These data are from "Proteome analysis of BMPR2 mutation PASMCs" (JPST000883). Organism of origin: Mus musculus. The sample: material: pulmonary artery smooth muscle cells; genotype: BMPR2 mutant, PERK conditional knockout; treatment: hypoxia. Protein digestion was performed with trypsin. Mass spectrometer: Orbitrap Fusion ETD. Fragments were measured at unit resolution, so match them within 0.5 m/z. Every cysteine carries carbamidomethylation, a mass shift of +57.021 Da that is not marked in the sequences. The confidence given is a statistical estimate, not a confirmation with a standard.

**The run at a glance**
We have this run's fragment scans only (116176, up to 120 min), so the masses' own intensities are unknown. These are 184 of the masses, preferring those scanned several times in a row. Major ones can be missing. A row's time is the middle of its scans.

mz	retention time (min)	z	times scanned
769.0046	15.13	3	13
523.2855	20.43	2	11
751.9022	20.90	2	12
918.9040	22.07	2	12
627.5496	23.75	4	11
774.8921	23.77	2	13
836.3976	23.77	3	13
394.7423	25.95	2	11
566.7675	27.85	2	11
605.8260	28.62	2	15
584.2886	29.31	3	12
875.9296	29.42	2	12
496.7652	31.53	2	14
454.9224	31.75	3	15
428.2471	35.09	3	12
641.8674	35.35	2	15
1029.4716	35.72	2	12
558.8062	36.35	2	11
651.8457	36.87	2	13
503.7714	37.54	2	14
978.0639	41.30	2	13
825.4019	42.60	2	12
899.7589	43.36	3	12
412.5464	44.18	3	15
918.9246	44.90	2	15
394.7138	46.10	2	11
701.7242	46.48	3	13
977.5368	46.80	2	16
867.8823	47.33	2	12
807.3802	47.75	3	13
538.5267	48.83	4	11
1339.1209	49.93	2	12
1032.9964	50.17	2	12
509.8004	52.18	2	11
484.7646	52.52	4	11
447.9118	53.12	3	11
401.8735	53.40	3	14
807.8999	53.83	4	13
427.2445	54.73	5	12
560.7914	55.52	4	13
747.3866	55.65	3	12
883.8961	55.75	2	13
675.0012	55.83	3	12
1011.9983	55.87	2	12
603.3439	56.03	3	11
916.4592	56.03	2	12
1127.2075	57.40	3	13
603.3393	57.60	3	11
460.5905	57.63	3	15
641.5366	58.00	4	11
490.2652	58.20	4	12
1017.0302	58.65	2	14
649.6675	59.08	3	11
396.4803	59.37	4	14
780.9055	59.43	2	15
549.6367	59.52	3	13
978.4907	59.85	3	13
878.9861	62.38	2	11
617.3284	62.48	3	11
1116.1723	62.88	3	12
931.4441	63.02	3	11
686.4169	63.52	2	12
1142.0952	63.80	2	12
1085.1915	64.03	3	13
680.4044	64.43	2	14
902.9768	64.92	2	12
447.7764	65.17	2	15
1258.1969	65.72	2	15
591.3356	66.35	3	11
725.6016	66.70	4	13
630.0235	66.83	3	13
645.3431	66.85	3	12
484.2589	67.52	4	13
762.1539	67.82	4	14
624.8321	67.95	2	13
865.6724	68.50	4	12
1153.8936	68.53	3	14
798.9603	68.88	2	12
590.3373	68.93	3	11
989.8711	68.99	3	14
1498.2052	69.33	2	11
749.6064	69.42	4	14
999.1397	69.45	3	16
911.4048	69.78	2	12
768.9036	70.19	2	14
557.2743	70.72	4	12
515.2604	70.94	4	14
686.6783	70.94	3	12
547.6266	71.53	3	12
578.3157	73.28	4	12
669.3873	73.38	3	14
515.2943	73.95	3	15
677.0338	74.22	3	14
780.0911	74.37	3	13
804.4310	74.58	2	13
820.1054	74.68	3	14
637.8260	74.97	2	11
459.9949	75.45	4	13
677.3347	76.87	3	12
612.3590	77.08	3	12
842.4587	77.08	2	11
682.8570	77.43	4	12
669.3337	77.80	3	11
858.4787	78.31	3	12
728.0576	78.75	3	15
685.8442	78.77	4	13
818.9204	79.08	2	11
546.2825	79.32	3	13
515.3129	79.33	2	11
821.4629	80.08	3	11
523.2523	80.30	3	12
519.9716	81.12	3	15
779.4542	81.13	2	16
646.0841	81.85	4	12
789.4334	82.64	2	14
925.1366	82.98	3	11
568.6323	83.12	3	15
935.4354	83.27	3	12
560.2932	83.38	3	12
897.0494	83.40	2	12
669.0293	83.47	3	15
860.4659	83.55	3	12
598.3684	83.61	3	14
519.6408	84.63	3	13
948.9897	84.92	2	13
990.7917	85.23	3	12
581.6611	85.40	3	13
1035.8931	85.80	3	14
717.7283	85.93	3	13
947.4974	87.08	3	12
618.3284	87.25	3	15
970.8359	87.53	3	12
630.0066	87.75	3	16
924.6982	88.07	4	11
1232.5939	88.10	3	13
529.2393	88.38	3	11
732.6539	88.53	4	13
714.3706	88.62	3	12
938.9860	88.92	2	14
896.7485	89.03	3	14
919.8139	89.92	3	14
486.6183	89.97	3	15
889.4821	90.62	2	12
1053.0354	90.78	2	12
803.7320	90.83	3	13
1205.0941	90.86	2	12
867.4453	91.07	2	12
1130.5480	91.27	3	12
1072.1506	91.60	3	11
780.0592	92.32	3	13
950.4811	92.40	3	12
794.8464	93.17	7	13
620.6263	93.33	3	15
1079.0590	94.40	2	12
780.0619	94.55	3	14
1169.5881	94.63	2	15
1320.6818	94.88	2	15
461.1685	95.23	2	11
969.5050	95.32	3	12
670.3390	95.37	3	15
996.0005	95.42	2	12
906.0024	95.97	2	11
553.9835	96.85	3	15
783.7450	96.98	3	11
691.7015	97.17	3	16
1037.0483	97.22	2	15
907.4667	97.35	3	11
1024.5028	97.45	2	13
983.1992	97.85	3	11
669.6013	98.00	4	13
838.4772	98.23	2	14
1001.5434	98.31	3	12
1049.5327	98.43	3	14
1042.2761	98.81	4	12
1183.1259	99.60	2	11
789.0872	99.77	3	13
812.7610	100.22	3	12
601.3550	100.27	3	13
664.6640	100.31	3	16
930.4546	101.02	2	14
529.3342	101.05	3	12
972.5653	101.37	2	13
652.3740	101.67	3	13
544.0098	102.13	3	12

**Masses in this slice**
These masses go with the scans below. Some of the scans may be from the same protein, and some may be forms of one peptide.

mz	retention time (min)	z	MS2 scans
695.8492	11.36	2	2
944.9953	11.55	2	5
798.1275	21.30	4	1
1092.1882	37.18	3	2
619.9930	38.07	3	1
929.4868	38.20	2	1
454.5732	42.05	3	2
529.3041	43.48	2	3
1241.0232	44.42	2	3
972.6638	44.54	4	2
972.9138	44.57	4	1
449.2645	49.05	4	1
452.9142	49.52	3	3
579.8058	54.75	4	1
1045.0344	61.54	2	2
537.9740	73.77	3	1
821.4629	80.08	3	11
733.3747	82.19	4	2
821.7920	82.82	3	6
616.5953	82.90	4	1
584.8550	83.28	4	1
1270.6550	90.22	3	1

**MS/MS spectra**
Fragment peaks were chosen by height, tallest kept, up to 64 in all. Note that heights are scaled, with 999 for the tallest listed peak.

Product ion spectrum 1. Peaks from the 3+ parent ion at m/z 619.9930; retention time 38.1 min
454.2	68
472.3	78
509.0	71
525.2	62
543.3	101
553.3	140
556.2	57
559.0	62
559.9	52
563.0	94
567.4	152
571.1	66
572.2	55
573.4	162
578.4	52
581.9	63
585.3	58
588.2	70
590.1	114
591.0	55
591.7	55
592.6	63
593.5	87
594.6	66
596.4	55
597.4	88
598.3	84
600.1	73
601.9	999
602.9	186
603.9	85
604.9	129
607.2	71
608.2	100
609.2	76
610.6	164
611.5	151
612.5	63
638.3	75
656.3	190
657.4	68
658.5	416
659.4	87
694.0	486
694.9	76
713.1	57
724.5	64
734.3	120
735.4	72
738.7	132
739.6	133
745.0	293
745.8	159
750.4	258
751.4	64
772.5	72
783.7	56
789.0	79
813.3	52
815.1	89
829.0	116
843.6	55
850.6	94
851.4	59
Peptide: ASAELALGENNEVLKSGR
Estimated confidence: 0.99
Source protein: Aspartate aminotransferase, mitochondrial (Got2, P05202)
Peak annotations:
mz,ion
472.3,b(5)
543.3,b(6)
573.4,y(10)(2+)
601.9,y(11)(2+)
656.3,b(7)
657.4,b(7) iso1
658.5,y(12)(2+)
694.0,y(13)(2+)
750.4,y(14)(2+)
815.1,y(15)(2+)
850.6,y(16)(2+)

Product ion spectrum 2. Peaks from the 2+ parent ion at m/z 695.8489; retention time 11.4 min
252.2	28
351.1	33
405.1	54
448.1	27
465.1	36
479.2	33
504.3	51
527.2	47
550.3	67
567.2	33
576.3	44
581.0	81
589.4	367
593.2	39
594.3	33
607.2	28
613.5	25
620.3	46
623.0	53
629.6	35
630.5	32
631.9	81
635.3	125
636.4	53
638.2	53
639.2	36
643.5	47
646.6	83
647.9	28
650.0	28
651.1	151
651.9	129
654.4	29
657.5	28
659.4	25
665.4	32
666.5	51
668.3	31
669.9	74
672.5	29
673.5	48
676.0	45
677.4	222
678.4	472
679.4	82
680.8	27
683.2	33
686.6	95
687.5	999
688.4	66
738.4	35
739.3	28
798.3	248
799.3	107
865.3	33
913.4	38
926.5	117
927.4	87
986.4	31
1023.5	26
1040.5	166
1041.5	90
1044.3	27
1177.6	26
Peptide: VNHNKYMVTER
Estimated confidence: 0.99
Source protein: 5'-3' exonuclease PLD3 (Pld3, O35405)
Peak annotations:
mz,ion
351.1,b(3)
405.1,y(3)
448.1,b(4)-NH3
465.1,b(4)
504.3,y(4)
576.3,b(5)-NH3
589.4,y(9)(2+)
593.2,b(5)
635.3,y(5)
636.4,y(5) iso1
646.6,y(10)(2+)
686.6,parent-H2O(2+)
738.4,b(6)-H2O
798.3,y(6)
799.3,y(6) iso1
926.5,y(7)
927.4,y(7) iso1
986.4,b(8)
1023.5,y(8)-NH3
1040.5,y(8)
1041.5,y(8) iso1
1177.6,y(9)

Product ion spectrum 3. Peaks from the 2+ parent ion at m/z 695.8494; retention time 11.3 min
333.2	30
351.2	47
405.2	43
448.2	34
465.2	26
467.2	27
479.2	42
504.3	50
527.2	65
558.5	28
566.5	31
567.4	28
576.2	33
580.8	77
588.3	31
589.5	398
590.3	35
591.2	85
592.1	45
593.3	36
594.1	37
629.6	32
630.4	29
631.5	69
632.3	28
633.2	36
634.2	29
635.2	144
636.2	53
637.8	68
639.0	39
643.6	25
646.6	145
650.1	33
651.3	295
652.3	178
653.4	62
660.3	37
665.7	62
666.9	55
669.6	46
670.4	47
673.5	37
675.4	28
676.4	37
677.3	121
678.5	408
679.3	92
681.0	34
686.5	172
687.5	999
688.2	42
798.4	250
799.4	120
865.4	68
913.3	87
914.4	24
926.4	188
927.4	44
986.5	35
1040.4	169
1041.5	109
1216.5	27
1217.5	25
Same precursor as scan 2 and at about the same time. Recurring here: that scan's y(3), y(4), y(5), y(6), y(7), y(8), y(9)(2+) and y(10)(2+).
Peptide: VNHNKYMVTER
Estimated confidence: 0.99
Source protein: 5'-3' exonuclease PLD3 (Pld3, O35405)
Peak annotations:
mz,ion
333.2,b(3)-H2O
351.2,b(3)
405.2,y(3)
448.2,b(4)-NH3
465.2,b(4)
504.3,y(4)
576.2,b(5)-NH3
589.5,y(9)(2+)
635.2,y(5)
636.2,y(5) iso1
646.6,y(10)(2+)
686.5,parent-H2O(2+)
798.4,y(6)
799.4,y(6) iso1
926.4,y(7)
927.4,y(7) iso1
986.5,b(8)
1040.4,y(8)
1041.5,y(8) iso1
1216.5,b(10)
1217.5,b(10) iso1

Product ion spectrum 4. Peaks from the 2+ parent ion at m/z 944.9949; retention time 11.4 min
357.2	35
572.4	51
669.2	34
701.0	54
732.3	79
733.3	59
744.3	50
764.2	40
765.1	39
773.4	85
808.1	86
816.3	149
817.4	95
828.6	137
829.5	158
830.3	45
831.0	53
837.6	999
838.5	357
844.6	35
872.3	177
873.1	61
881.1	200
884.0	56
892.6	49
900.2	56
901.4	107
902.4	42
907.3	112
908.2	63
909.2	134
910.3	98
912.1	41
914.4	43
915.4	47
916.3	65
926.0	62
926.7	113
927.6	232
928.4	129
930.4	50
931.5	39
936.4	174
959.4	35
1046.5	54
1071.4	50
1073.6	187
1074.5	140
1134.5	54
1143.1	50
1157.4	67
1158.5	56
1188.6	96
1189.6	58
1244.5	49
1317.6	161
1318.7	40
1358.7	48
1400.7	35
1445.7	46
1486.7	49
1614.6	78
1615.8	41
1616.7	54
Peptide: SKPMKEDNNLSLQEKK
Estimated confidence: 0.99
Source protein: Ras GTPase-activating-like protein IQGAP1 (Iqgap1, Q9JKF1)
Peak annotations:
mz,ion
572.4,b(5)
732.3,y(6)
808.1,b(14)(2+)
816.3,b(7)
817.4,b(7) iso1
828.6,y(14)-H2O(2+) or y(7)-NH3
837.6,y(14)(2+)
901.4,y(15)(2+)
930.4,b(8)
959.4,y(8)
1073.6,y(9)
1074.5,y(9) iso1
1157.4,b(10)
1158.5,b(10) iso1
1188.6,y(10)
1189.6,y(10) iso1
1244.5,b(11)
1317.6,y(11)
1318.7,y(11) iso1
1445.7,y(12)
1614.6,b(14)
1615.8,b(14) iso1

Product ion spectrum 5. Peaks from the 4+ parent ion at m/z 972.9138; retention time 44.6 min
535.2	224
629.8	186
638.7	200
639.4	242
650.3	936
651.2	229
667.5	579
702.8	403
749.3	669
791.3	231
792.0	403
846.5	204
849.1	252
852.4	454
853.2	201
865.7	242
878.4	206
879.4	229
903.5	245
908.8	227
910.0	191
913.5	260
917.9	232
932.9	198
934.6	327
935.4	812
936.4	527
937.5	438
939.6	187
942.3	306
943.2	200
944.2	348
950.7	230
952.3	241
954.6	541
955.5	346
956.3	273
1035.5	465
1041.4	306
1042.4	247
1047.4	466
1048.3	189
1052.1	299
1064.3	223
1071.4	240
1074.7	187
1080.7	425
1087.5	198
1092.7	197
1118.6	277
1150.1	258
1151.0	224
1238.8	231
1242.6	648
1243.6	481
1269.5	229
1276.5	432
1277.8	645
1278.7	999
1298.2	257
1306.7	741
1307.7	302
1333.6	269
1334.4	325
Peptide: KVDVDEYDENKFVDEEDGGDGQAGPDEGEVDSCLR via the M+1 peak
Estimated confidence: 0.90
Source protein: Actin-related protein 2/3 complex subunit 5 (Arpc5, Q9CPW4)
Peak annotations:
mz,ion
535.2,y(4)
650.3,y(5)
651.2,y(5) iso1
667.5,y(12)(2+)
702.8,y(13)(2+)
749.3,y(6)
791.3,b(13)(2+)
849.1,b(14)(2+)
878.4,y(7)
913.5,b(15)(2+)
935.4,y(8)
936.4,y(8) iso1
942.3,b(26)(3+)
1035.5,b(17)(2+)
1047.4,b(29)(3+) or y(9)-NH3
1064.3,y(9) or b(18)(2+)
1092.7,b(19)(2+)
1118.6,b(31)(3+)
1150.1,b(20)(2+)
1238.8,b(34)(3+)
1242.6,b(22)(2+)
1276.5,y(11)
1277.8,b(23)(2+)
1306.7,b(24)(2+)
1333.6,y(12)

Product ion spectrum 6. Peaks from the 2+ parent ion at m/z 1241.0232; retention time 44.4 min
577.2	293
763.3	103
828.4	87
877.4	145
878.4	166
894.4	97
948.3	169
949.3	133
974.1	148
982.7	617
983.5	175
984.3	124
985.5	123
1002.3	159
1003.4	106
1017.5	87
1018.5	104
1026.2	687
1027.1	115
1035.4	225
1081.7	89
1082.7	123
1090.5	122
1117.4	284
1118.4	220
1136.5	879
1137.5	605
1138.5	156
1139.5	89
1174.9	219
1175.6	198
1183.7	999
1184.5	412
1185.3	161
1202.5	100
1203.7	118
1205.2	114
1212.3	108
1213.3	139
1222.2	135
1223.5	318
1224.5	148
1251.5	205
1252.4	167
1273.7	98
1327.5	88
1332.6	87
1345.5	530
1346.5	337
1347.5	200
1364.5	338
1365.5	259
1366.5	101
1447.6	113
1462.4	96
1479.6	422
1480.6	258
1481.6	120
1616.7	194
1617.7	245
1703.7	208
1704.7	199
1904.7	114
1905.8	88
Peptide: DWESPYSHDLDTSANSVGNACR
Estimated confidence: 0.99
Source protein: 5'-3' exonuclease PLD3 (Pld3, O35405)
Peak annotations:
mz,ion
577.2,y(5)
763.3,y(7)
877.4,y(8)
948.3,y(9)
982.7,y(18)(2+)
1002.3,b(8)
1003.4,b(8) iso1
1018.5,y(10)-NH3
1026.2,y(19)(2+)
1035.4,y(10)
1090.5,y(20)(2+)
1117.4,b(9)
1136.5,y(11)
1137.5,y(11) iso1
1183.7,y(21)(2+)
1202.5,a(10)
1251.5,y(12)
1252.4,y(12) iso1
1327.5,b(11)-H2O
1345.5,b(11)
1346.5,b(11) iso1
1364.5,y(13)
1365.5,y(13) iso1
1479.6,y(14)
1480.6,y(14) iso1
1616.7,y(15)
1703.7,y(16)
1704.7,y(16) iso1
1904.7,b(17)
1905.8,b(17) iso1

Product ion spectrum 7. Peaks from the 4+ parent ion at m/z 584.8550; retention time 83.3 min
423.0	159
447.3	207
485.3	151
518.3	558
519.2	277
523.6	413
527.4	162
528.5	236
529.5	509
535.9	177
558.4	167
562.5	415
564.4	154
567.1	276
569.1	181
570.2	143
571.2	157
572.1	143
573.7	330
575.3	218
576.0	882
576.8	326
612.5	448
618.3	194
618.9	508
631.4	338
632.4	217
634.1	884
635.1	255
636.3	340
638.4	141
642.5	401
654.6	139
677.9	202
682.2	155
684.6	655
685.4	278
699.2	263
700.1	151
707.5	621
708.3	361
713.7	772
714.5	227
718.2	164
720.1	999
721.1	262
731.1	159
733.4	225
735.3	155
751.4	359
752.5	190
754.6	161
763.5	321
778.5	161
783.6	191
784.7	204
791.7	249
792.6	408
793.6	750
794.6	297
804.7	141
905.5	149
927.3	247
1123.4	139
Peptide: VVTIAPGLFATPLLTTLPEKVR
Estimated confidence: 0.90
Source protein: 3-hydroxyacyl-CoA dehydrogenase type-2 (Hsd17b10, A2AFQ2)
Peak annotations:
mz,ion
535.9,b(11)(2+)
634.1,y(11)(2+)
638.4,b(7)
684.6,y(12)(2+)
713.7,y(20)(3+)
720.1,y(13)(2+)
733.4,b(8)-H2O
751.4,b(8)
752.5,b(8) iso1
793.6,y(14)(2+)
927.3,y(17)(2+)

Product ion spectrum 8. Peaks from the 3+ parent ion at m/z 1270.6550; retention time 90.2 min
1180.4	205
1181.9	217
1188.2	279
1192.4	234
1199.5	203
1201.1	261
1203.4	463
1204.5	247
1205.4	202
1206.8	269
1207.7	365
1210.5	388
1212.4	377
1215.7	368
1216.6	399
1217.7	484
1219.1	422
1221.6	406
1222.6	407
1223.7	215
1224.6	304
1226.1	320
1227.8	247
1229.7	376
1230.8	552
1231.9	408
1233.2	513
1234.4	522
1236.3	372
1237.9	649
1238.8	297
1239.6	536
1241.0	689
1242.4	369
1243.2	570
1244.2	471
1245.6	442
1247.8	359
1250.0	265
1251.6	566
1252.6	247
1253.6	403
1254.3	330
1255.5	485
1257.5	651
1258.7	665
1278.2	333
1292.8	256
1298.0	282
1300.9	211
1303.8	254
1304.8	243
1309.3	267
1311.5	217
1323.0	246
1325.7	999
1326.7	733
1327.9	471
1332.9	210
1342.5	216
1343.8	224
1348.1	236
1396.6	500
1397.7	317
Peptide: unidentified

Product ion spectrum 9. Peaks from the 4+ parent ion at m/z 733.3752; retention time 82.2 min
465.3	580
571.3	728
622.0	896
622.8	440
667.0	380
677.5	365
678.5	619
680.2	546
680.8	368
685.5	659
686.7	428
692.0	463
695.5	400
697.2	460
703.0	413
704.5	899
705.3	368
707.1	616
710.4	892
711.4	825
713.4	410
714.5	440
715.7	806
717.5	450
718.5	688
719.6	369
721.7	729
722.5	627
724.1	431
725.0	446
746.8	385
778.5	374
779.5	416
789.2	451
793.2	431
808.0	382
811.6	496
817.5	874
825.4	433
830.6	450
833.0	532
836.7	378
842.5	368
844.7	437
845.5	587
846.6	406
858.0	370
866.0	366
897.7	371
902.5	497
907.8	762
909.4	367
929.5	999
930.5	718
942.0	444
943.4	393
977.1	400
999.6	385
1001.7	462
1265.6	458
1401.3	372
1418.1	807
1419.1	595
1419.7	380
Peptide: SGVISDNELQQALSNGTWTPFNPVTVR
Estimated confidence: 0.60
Source protein: Programmed cell death protein 6 (Pdcd6, P12815), if the peptide is right
Peak annotations:
mz,ion
571.3,y(5)
678.5,b(13)(2+)
685.5,y(6)
858.0,b(17)(2+)
929.5,y(8)
930.5,y(8) iso1
1001.7,b(19)(2+)

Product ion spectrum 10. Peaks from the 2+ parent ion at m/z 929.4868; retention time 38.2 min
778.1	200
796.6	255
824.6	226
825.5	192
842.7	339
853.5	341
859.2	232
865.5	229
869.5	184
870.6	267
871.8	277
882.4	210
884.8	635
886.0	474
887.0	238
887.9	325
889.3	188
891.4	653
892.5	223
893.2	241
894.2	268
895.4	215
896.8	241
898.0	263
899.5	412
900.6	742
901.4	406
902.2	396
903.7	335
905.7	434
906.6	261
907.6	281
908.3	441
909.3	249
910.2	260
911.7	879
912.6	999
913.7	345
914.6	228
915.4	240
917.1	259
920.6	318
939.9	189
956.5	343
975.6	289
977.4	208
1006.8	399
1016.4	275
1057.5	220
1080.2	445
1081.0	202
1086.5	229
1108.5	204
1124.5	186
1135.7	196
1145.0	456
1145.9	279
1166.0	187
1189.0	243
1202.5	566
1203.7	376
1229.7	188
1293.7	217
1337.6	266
Peptide: ASAELALGENNEVLKSGR
Estimated confidence: 0.90
Source protein: Aspartate aminotransferase, mitochondrial (Got2, P05202)
Peak annotations:
mz,ion
920.6,parent-H2O(2+)
956.5,b(10)
1016.4,y(9)
1202.5,y(11)
1203.7,y(11) iso1

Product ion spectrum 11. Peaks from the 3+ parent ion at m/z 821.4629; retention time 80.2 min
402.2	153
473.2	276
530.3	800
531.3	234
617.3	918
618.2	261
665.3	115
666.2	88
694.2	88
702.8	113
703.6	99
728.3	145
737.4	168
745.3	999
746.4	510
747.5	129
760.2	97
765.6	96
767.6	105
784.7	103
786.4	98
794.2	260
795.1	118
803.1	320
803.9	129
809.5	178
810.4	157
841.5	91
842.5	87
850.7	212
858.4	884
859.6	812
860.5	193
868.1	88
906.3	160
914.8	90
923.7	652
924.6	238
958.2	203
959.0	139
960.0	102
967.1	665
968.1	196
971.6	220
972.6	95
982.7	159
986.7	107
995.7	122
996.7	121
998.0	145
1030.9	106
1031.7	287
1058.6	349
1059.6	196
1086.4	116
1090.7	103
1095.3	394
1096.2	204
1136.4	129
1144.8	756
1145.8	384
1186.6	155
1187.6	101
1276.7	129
Peptide: IAVSKPNGPLADLQSLLQSGAQVR
Estimated confidence: 0.99
Source protein: 5'-3' exonuclease PLD3 (Pld3, O35405)
Peak annotations:
mz,ion
402.2,y(3)
473.2,y(4)
530.3,y(5)
531.3,y(5) iso1
617.3,y(6)
618.2,y(6) iso1
728.3,y(7)-NH3
737.4,b(15)-H2O(2+)
745.3,y(7)
767.6,b(8)
803.1,b(16)(2+)
858.4,y(8)
923.7,b(18)(2+)
967.1,b(19)(2+)
971.6,y(9)
972.6,y(9) iso1
982.7,y(19)(2+)
995.7,b(20)(2+)
1058.6,y(10)
1059.6,y(10) iso1
1095.3,b(22)(2+)
1144.8,b(23)(2+)
1186.6,y(11)
1187.6,y(11) iso1
1276.7,b(13)

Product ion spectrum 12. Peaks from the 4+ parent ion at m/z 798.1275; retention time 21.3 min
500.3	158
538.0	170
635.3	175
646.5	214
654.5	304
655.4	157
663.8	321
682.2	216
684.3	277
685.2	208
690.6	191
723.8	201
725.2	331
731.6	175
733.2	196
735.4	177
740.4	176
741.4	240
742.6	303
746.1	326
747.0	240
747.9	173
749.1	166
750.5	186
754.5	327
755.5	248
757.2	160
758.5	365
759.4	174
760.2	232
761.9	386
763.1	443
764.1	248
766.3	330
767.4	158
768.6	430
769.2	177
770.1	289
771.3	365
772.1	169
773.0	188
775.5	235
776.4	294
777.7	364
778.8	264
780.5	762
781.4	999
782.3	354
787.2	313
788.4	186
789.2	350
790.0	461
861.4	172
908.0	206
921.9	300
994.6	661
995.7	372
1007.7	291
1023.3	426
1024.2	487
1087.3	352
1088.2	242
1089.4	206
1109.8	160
Peptide: APCVSESQSAGAGPANAATQGKEGPYSEPSKR
Estimated confidence: 0.90
Source protein: PALM2-AKAP2 fusion protein (Pakap, O54931)
Peak annotations:
mz,ion
725.2,y(22)(3+)
994.6,y(19)(2+)
1023.3,y(20)(2+)
1087.3,y(22)(2+)

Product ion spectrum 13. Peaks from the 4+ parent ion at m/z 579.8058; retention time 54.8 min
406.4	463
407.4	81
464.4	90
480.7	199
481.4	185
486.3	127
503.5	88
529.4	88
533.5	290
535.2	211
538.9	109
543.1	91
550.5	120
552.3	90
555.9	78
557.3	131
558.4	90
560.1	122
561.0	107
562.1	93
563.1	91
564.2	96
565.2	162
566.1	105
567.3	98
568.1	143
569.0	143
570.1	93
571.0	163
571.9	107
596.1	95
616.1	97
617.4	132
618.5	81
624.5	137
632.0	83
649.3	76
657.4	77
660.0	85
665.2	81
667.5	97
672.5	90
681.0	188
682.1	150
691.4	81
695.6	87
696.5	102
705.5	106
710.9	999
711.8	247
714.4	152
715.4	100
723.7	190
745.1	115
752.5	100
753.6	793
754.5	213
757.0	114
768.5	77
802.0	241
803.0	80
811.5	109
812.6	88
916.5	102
Peptide: ARDDYKTLINAEDPPMIVVR
Estimated confidence: 0.90
Source protein: Ras GTPase-activating-like protein IQGAP1 (Iqgap1, Q9JKF1)
Peak annotations:
mz,ion
406.4,y(7)(2+)
486.3,y(4)
596.1,b(10)(2+)
617.4,y(5)
714.4,y(6)
753.6,b(13)(2+)
802.0,b(14)(2+)
811.5,y(7)

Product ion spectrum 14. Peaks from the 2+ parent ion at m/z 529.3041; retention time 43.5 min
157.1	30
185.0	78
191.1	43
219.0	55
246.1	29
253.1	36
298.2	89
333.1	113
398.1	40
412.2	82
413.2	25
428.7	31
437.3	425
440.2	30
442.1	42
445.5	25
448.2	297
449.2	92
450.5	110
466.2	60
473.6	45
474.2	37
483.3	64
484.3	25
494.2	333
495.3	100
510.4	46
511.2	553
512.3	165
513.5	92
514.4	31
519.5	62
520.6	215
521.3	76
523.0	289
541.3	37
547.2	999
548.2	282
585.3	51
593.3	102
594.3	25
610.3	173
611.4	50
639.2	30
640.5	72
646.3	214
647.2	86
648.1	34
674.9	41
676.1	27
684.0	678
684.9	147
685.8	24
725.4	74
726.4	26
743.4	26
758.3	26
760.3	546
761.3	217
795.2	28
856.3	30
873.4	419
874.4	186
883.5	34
Peptide: ALLNVVDSAR
Estimated confidence: 0.99
Source protein: 5'-3' exonuclease PLD3 (Pld3, O35405)
Peak annotations:
mz,ion
185.0,b(2)
246.1,y(2)
298.2,b(3)
333.1,y(3)
412.2,b(4)
413.2,b(4) iso1
437.3,y(8)(2+)
448.2,y(4)
449.2,y(4) iso1
483.3,a(5)
494.2,y(9)(2+) or b(5)-NH3
511.2,b(5)
512.3,b(5) iso1
520.6,parent-H2O(2+)
547.2,y(5)
548.2,y(5) iso1
593.3,b(6)-NH3
594.3,b(6)-NH3 iso1
610.3,b(6)
611.4,b(6) iso1
646.3,y(6)
647.2,y(6) iso1
725.4,b(7)
726.4,b(7) iso1
743.4,y(7)-NH3
760.3,y(7)
761.3,y(7) iso1
856.3,y(8)-NH3
873.4,y(8)
874.4,y(8) iso1
883.5,b(9)

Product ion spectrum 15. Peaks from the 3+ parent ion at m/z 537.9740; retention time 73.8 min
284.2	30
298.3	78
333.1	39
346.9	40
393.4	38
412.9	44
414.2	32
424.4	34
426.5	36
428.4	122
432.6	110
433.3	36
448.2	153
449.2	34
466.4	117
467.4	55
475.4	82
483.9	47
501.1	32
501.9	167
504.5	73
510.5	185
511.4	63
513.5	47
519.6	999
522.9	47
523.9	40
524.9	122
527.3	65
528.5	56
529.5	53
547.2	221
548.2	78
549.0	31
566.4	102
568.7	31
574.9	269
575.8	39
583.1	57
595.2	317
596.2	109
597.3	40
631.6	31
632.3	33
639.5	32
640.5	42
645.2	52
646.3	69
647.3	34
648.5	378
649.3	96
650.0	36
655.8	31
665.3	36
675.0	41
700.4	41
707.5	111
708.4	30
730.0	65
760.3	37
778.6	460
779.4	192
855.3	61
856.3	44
Compared with scan 14, the neutral mass is about 554.31 Da heavier. Recurring here: scan 14's y(3), y(4), y(5), y(6) and y(7).
Peptide: TPDLKALLNVVDSAR
Estimated confidence: 0.99
Source protein: 5'-3' exonuclease PLD3 (Pld3, O35405)
Peak annotations:
mz,ion
333.1,y(3)
428.4,y(8)-H2O(2+)
448.2,y(4)
449.2,y(4) iso1
547.2,y(5)
548.2,y(5) iso1
646.3,y(6)
647.3,y(6) iso1
707.5,y(13)(2+)
760.3,y(7)

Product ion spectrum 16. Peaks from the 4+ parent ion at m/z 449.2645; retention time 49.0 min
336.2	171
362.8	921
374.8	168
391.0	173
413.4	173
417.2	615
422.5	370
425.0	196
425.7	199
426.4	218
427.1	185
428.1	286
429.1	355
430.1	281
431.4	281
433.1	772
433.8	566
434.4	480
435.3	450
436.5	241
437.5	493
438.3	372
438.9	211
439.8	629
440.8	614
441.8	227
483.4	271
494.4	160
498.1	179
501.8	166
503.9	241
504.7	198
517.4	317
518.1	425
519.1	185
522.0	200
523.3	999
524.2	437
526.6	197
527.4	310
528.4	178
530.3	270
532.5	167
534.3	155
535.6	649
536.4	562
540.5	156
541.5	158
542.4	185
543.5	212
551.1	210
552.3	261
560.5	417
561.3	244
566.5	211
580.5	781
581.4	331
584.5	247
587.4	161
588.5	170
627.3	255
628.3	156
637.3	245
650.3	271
Peptide: ILIRPLYSNPPLNGAR
Estimated confidence: 0.95
Source protein: Aspartate aminotransferase, mitochondrial (Got2, P05202)
Peak annotations:
mz,ion
417.2,y(4)
530.3,y(5)
584.5,b(10)(2+)
627.3,y(6)

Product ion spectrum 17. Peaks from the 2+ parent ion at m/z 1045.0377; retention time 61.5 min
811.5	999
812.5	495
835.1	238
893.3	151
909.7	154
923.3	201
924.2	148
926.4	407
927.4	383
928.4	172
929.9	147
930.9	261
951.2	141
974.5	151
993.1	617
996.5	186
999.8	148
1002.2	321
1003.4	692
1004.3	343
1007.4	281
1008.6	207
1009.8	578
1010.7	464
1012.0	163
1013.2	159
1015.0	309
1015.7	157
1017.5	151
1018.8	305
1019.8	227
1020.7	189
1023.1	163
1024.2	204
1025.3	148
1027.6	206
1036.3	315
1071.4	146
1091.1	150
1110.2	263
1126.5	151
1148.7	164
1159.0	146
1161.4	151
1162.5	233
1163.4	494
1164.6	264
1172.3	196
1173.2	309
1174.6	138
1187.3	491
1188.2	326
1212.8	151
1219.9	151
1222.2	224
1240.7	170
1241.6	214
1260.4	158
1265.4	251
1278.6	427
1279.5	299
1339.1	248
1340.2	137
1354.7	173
Peptide: DDYKTLINAEDPPMIVVR
Estimated confidence: 0.90
Source protein: Ras GTPase-activating-like protein IQGAP1 (Iqgap1, Q9JKF1)
Peak annotations:
mz,ion
811.5,y(7)
812.5,y(7) iso1
926.4,y(8)
1017.5,b(9)-NH3
1036.3,parent-H2O(2+)
1126.5,y(10)
1163.4,b(10)
1164.6,b(10) iso1
1240.7,y(11)
1260.4,b(11)-H2O
1278.6,b(11)
1279.5,b(11) iso1

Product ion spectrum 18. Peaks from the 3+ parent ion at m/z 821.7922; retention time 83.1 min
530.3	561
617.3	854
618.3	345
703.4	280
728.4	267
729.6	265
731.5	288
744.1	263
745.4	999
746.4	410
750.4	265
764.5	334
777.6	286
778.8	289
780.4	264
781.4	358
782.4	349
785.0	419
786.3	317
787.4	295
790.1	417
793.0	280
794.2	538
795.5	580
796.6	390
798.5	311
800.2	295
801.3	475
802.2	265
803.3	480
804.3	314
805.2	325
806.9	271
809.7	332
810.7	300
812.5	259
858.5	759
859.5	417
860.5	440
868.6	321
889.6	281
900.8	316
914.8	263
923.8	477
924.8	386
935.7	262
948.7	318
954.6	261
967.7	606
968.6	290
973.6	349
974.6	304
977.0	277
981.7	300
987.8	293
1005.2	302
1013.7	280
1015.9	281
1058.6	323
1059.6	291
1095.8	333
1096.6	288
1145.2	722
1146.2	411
Relative to scan 11, this peptide measures about 0.99 Da heavier. Shared peaks include scan 11's b(22)(2+), b(23)(2+), y(5), y(6), y(7), y(8) and y(10).
Peptide: IAVSKPN[Deamidated]GPLADLQSLLQSGAQVR
Estimated confidence: 0.70
Next best: IAVSKPNGPLADLQ[Deamidated]SLLQSGAQVR, 0.15
Positional isomers that this scan does not fully resolve.
Source protein: 5'-3' exonuclease PLD3 (Pld3, O35405)
Peak annotations under the best match:
mz,ion
530.3,y(5)
617.3,y(6)
618.3,y(6) iso1
703.4,b(14)(2+)
728.4,y(7)-NH3
745.4,y(7)
746.4,y(7) iso1
750.4,b(8)-H2O
800.2,y(15)(2+)
858.5,y(8)
859.5,y(8) iso1
860.5,b(17)(2+)
967.7,b(19)(2+)
1058.6,y(10)
1095.8,b(22)(2+)
1145.2,b(23)(2+)

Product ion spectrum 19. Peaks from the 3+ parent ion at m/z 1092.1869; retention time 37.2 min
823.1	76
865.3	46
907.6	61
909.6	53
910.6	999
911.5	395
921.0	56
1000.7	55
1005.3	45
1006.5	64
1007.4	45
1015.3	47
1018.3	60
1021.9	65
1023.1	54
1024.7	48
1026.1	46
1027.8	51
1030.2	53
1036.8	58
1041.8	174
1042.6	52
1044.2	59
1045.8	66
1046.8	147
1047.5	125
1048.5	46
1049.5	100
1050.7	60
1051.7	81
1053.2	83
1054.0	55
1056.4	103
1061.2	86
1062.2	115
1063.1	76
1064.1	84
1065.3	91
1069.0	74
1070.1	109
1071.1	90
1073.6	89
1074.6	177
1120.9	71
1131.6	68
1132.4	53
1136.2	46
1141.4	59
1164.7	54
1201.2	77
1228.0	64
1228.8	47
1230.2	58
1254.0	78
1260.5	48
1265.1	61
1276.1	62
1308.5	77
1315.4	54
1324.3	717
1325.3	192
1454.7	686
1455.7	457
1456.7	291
Peptide: unassigned

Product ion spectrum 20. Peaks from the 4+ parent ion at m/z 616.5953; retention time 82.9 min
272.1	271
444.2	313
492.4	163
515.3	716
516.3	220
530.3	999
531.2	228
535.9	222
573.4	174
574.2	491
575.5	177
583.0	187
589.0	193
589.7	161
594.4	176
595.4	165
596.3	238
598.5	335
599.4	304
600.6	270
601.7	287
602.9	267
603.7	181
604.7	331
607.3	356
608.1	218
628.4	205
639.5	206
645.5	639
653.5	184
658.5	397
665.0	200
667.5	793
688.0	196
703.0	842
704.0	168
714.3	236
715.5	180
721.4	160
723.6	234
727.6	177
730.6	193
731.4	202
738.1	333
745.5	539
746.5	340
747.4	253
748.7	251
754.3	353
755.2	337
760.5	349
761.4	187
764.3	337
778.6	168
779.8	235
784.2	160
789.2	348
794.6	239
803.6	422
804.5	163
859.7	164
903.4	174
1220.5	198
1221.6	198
Peptide: IAVSKPN[Deamidated]GPLADLQSLLQSGAQVR
Estimated confidence: 0.70
Source protein: 5'-3' exonuclease PLD3 (Pld3, O35405), if the peptide is right
Peak annotations:
mz,ion
530.3,y(5)
531.2,y(5) iso1
583.0,b(12)(2+)
596.3,b(6)
639.5,b(13)(2+)
738.1,b(15)-H2O(2+)
745.5,y(7)
746.5,y(7) iso1
760.5,y(22)(3+)
784.2,y(23)(3+)
794.6,b(16)-H2O(2+)
803.6,b(16)(2+)

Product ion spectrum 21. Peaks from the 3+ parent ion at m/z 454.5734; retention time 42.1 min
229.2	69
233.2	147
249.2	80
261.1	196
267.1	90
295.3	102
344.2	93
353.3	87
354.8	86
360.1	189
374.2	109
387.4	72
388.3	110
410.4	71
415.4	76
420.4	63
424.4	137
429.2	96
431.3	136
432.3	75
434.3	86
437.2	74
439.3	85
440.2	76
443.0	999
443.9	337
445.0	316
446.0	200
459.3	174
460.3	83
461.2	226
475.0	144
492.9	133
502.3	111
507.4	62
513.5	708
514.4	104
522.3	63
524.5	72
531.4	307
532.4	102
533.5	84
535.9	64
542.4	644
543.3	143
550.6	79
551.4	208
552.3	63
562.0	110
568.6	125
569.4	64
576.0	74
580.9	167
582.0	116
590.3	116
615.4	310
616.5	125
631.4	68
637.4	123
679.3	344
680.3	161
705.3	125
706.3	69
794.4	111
Peptide: LFVVPTDESQAR
Estimated confidence: 0.99
Source protein: 5'-3' exonuclease PLD3 (Pld3, O35405)
Peak annotations:
mz,ion
229.2,y(2)-NH3
233.2,a(2)
261.1,b(2)
353.3,y(6)(2+)
360.1,b(3)
374.2,y(3)
431.3,a(4)
459.3,b(4)
461.2,y(4)
551.4,y(10)(2+)
590.3,y(5)
705.3,y(6)
706.3,y(6) iso1

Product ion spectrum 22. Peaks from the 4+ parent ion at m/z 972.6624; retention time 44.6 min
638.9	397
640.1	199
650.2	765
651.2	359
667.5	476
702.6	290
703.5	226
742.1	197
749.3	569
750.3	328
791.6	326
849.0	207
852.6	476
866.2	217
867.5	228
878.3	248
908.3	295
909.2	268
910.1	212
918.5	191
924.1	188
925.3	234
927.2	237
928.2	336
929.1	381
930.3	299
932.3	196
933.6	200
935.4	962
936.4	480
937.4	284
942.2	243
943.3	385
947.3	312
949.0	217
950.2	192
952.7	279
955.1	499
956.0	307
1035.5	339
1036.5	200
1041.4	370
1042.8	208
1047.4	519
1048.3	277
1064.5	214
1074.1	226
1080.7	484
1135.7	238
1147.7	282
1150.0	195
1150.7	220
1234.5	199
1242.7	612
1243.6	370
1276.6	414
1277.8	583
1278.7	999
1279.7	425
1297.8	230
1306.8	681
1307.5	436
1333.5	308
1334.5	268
Peptide: KVDVDEYDENKFVDEEDGGDGQAGPDEGEVDSCLR
Estimated confidence: 0.90
Source protein: Actin-related protein 2/3 complex subunit 5 (Arpc5, Q9CPW4)
Peak annotations:
mz,ion
650.2,y(5)
651.2,y(5) iso1
742.1,b(12)(2+)
749.3,y(6)
750.3,y(6) iso1
791.6,b(13)(2+)
849.0,b(14)(2+)
878.3,y(7)
935.4,y(8)
936.4,y(8) iso1
942.2,b(26)(3+)
1035.5,b(17)(2+)
1047.4,b(29)(3+) or y(9)-NH3
1064.5,y(9)
1147.7,b(32)(3+)
1150.0,b(20)(2+)
1242.7,b(22)(2+)
1276.6,y(11)
1306.8,b(24)(2+)
1333.5,y(12)
1334.5,y(12) iso1

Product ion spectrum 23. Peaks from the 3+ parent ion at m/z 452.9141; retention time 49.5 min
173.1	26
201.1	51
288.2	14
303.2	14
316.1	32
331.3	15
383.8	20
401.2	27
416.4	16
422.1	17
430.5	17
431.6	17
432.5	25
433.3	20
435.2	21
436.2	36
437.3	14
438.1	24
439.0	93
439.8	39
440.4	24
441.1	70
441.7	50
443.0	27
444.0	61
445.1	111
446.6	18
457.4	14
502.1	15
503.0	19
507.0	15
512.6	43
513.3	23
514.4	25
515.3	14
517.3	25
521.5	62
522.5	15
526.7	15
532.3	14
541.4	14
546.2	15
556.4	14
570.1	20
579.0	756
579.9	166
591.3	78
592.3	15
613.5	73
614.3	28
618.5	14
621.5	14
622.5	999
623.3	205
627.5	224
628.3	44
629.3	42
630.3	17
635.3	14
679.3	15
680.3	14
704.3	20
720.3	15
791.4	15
Peptide: LSDQFHDILIR
Estimated confidence: 0.99
Source protein: Programmed cell death protein 6 (Pdcd6, P12815)
Peak annotations:
mz,ion
173.1,a(2)
201.1,b(2)
316.1,b(3)
383.8,y(6)(2+)
401.2,y(3)
444.0,b(4)
514.4,y(4)
579.0,y(9)(2+)
591.3,b(5)
592.3,b(5) iso1
622.5,y(10)(2+)

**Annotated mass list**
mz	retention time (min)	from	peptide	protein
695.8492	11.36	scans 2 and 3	VNHNKYMVTER	Pld3
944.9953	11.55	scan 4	SKPMKEDNNLSLQEKK	Iqgap1
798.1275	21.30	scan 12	APCVSESQSAGAGPANAATQGKEGPYSEPSKR	Pakap
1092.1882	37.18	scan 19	not assigned	-
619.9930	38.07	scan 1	ASAELALGENNEVLKSGR	Got2
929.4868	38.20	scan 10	ASAELALGENNEVLKSGR	Got2
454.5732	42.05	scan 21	LFVVPTDESQAR	Pld3
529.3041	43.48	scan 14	ALLNVVDSAR	Pld3
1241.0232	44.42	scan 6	DWESPYSHDLDTSANSVGNACR	Pld3
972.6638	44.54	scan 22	KVDVDEYDENKFVDEEDGGDGQAGPDEGEVDSCLR	Arpc5
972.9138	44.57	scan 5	KVDVDEYDENKFVDEEDGGDGQAGPDEGEVDSCLR via the M+1 peak	Arpc5
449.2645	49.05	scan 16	ILIRPLYSNPPLNGAR	Got2
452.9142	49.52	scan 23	LSDQFHDILIR	Pdcd6
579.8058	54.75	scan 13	ARDDYKTLINAEDPPMIVVR	Iqgap1
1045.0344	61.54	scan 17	DDYKTLINAEDPPMIVVR	Iqgap1
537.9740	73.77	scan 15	TPDLKALLNVVDSAR	Pld3
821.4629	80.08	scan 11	IAVSKPNGPLADLQSLLQSGAQVR	Pld3
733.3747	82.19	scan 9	SGVISDNELQQALSNGTWTPFNPVTVR (uncertain)	Pdcd6, if the peptide is right
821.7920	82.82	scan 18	IAVSKPN[Deamidated]GPLADLQSLLQSGAQVR (site uncertain)	Pld3
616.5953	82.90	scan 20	IAVSKPN[Deamidated]GPLADLQSLLQSGAQVR (uncertain)	Pld3, if the peptide is right
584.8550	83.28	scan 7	VVTIAPGLFATPLLTTLPEKVR	Hsd17b10
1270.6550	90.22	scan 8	not assigned	-

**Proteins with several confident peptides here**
- Scans 1, 10 and 16: 2 peptides of Aspartate aminotransferase, mitochondrial (Got2, P05202). These scans cover residues 108-125 and 310-325 of its 430 residues.
- Scans 2, 3, 6, 11, 14, 15, 18 and 21: 6 peptides of 5'-3' exonuclease PLD3 (Pld3, O35405). These scans cover residues 163-186, 303-317, 395-406, 412-422 and 465-486 of its 488 residues. Scan 20 may belong here too.
- Scans 4, 13 and 17: 3 peptides of Ras GTPase-activating-like protein IQGAP1 (Iqgap1, Q9JKF1). These scans cover residues 851-870 and 1441-1456 of its 1657 residues.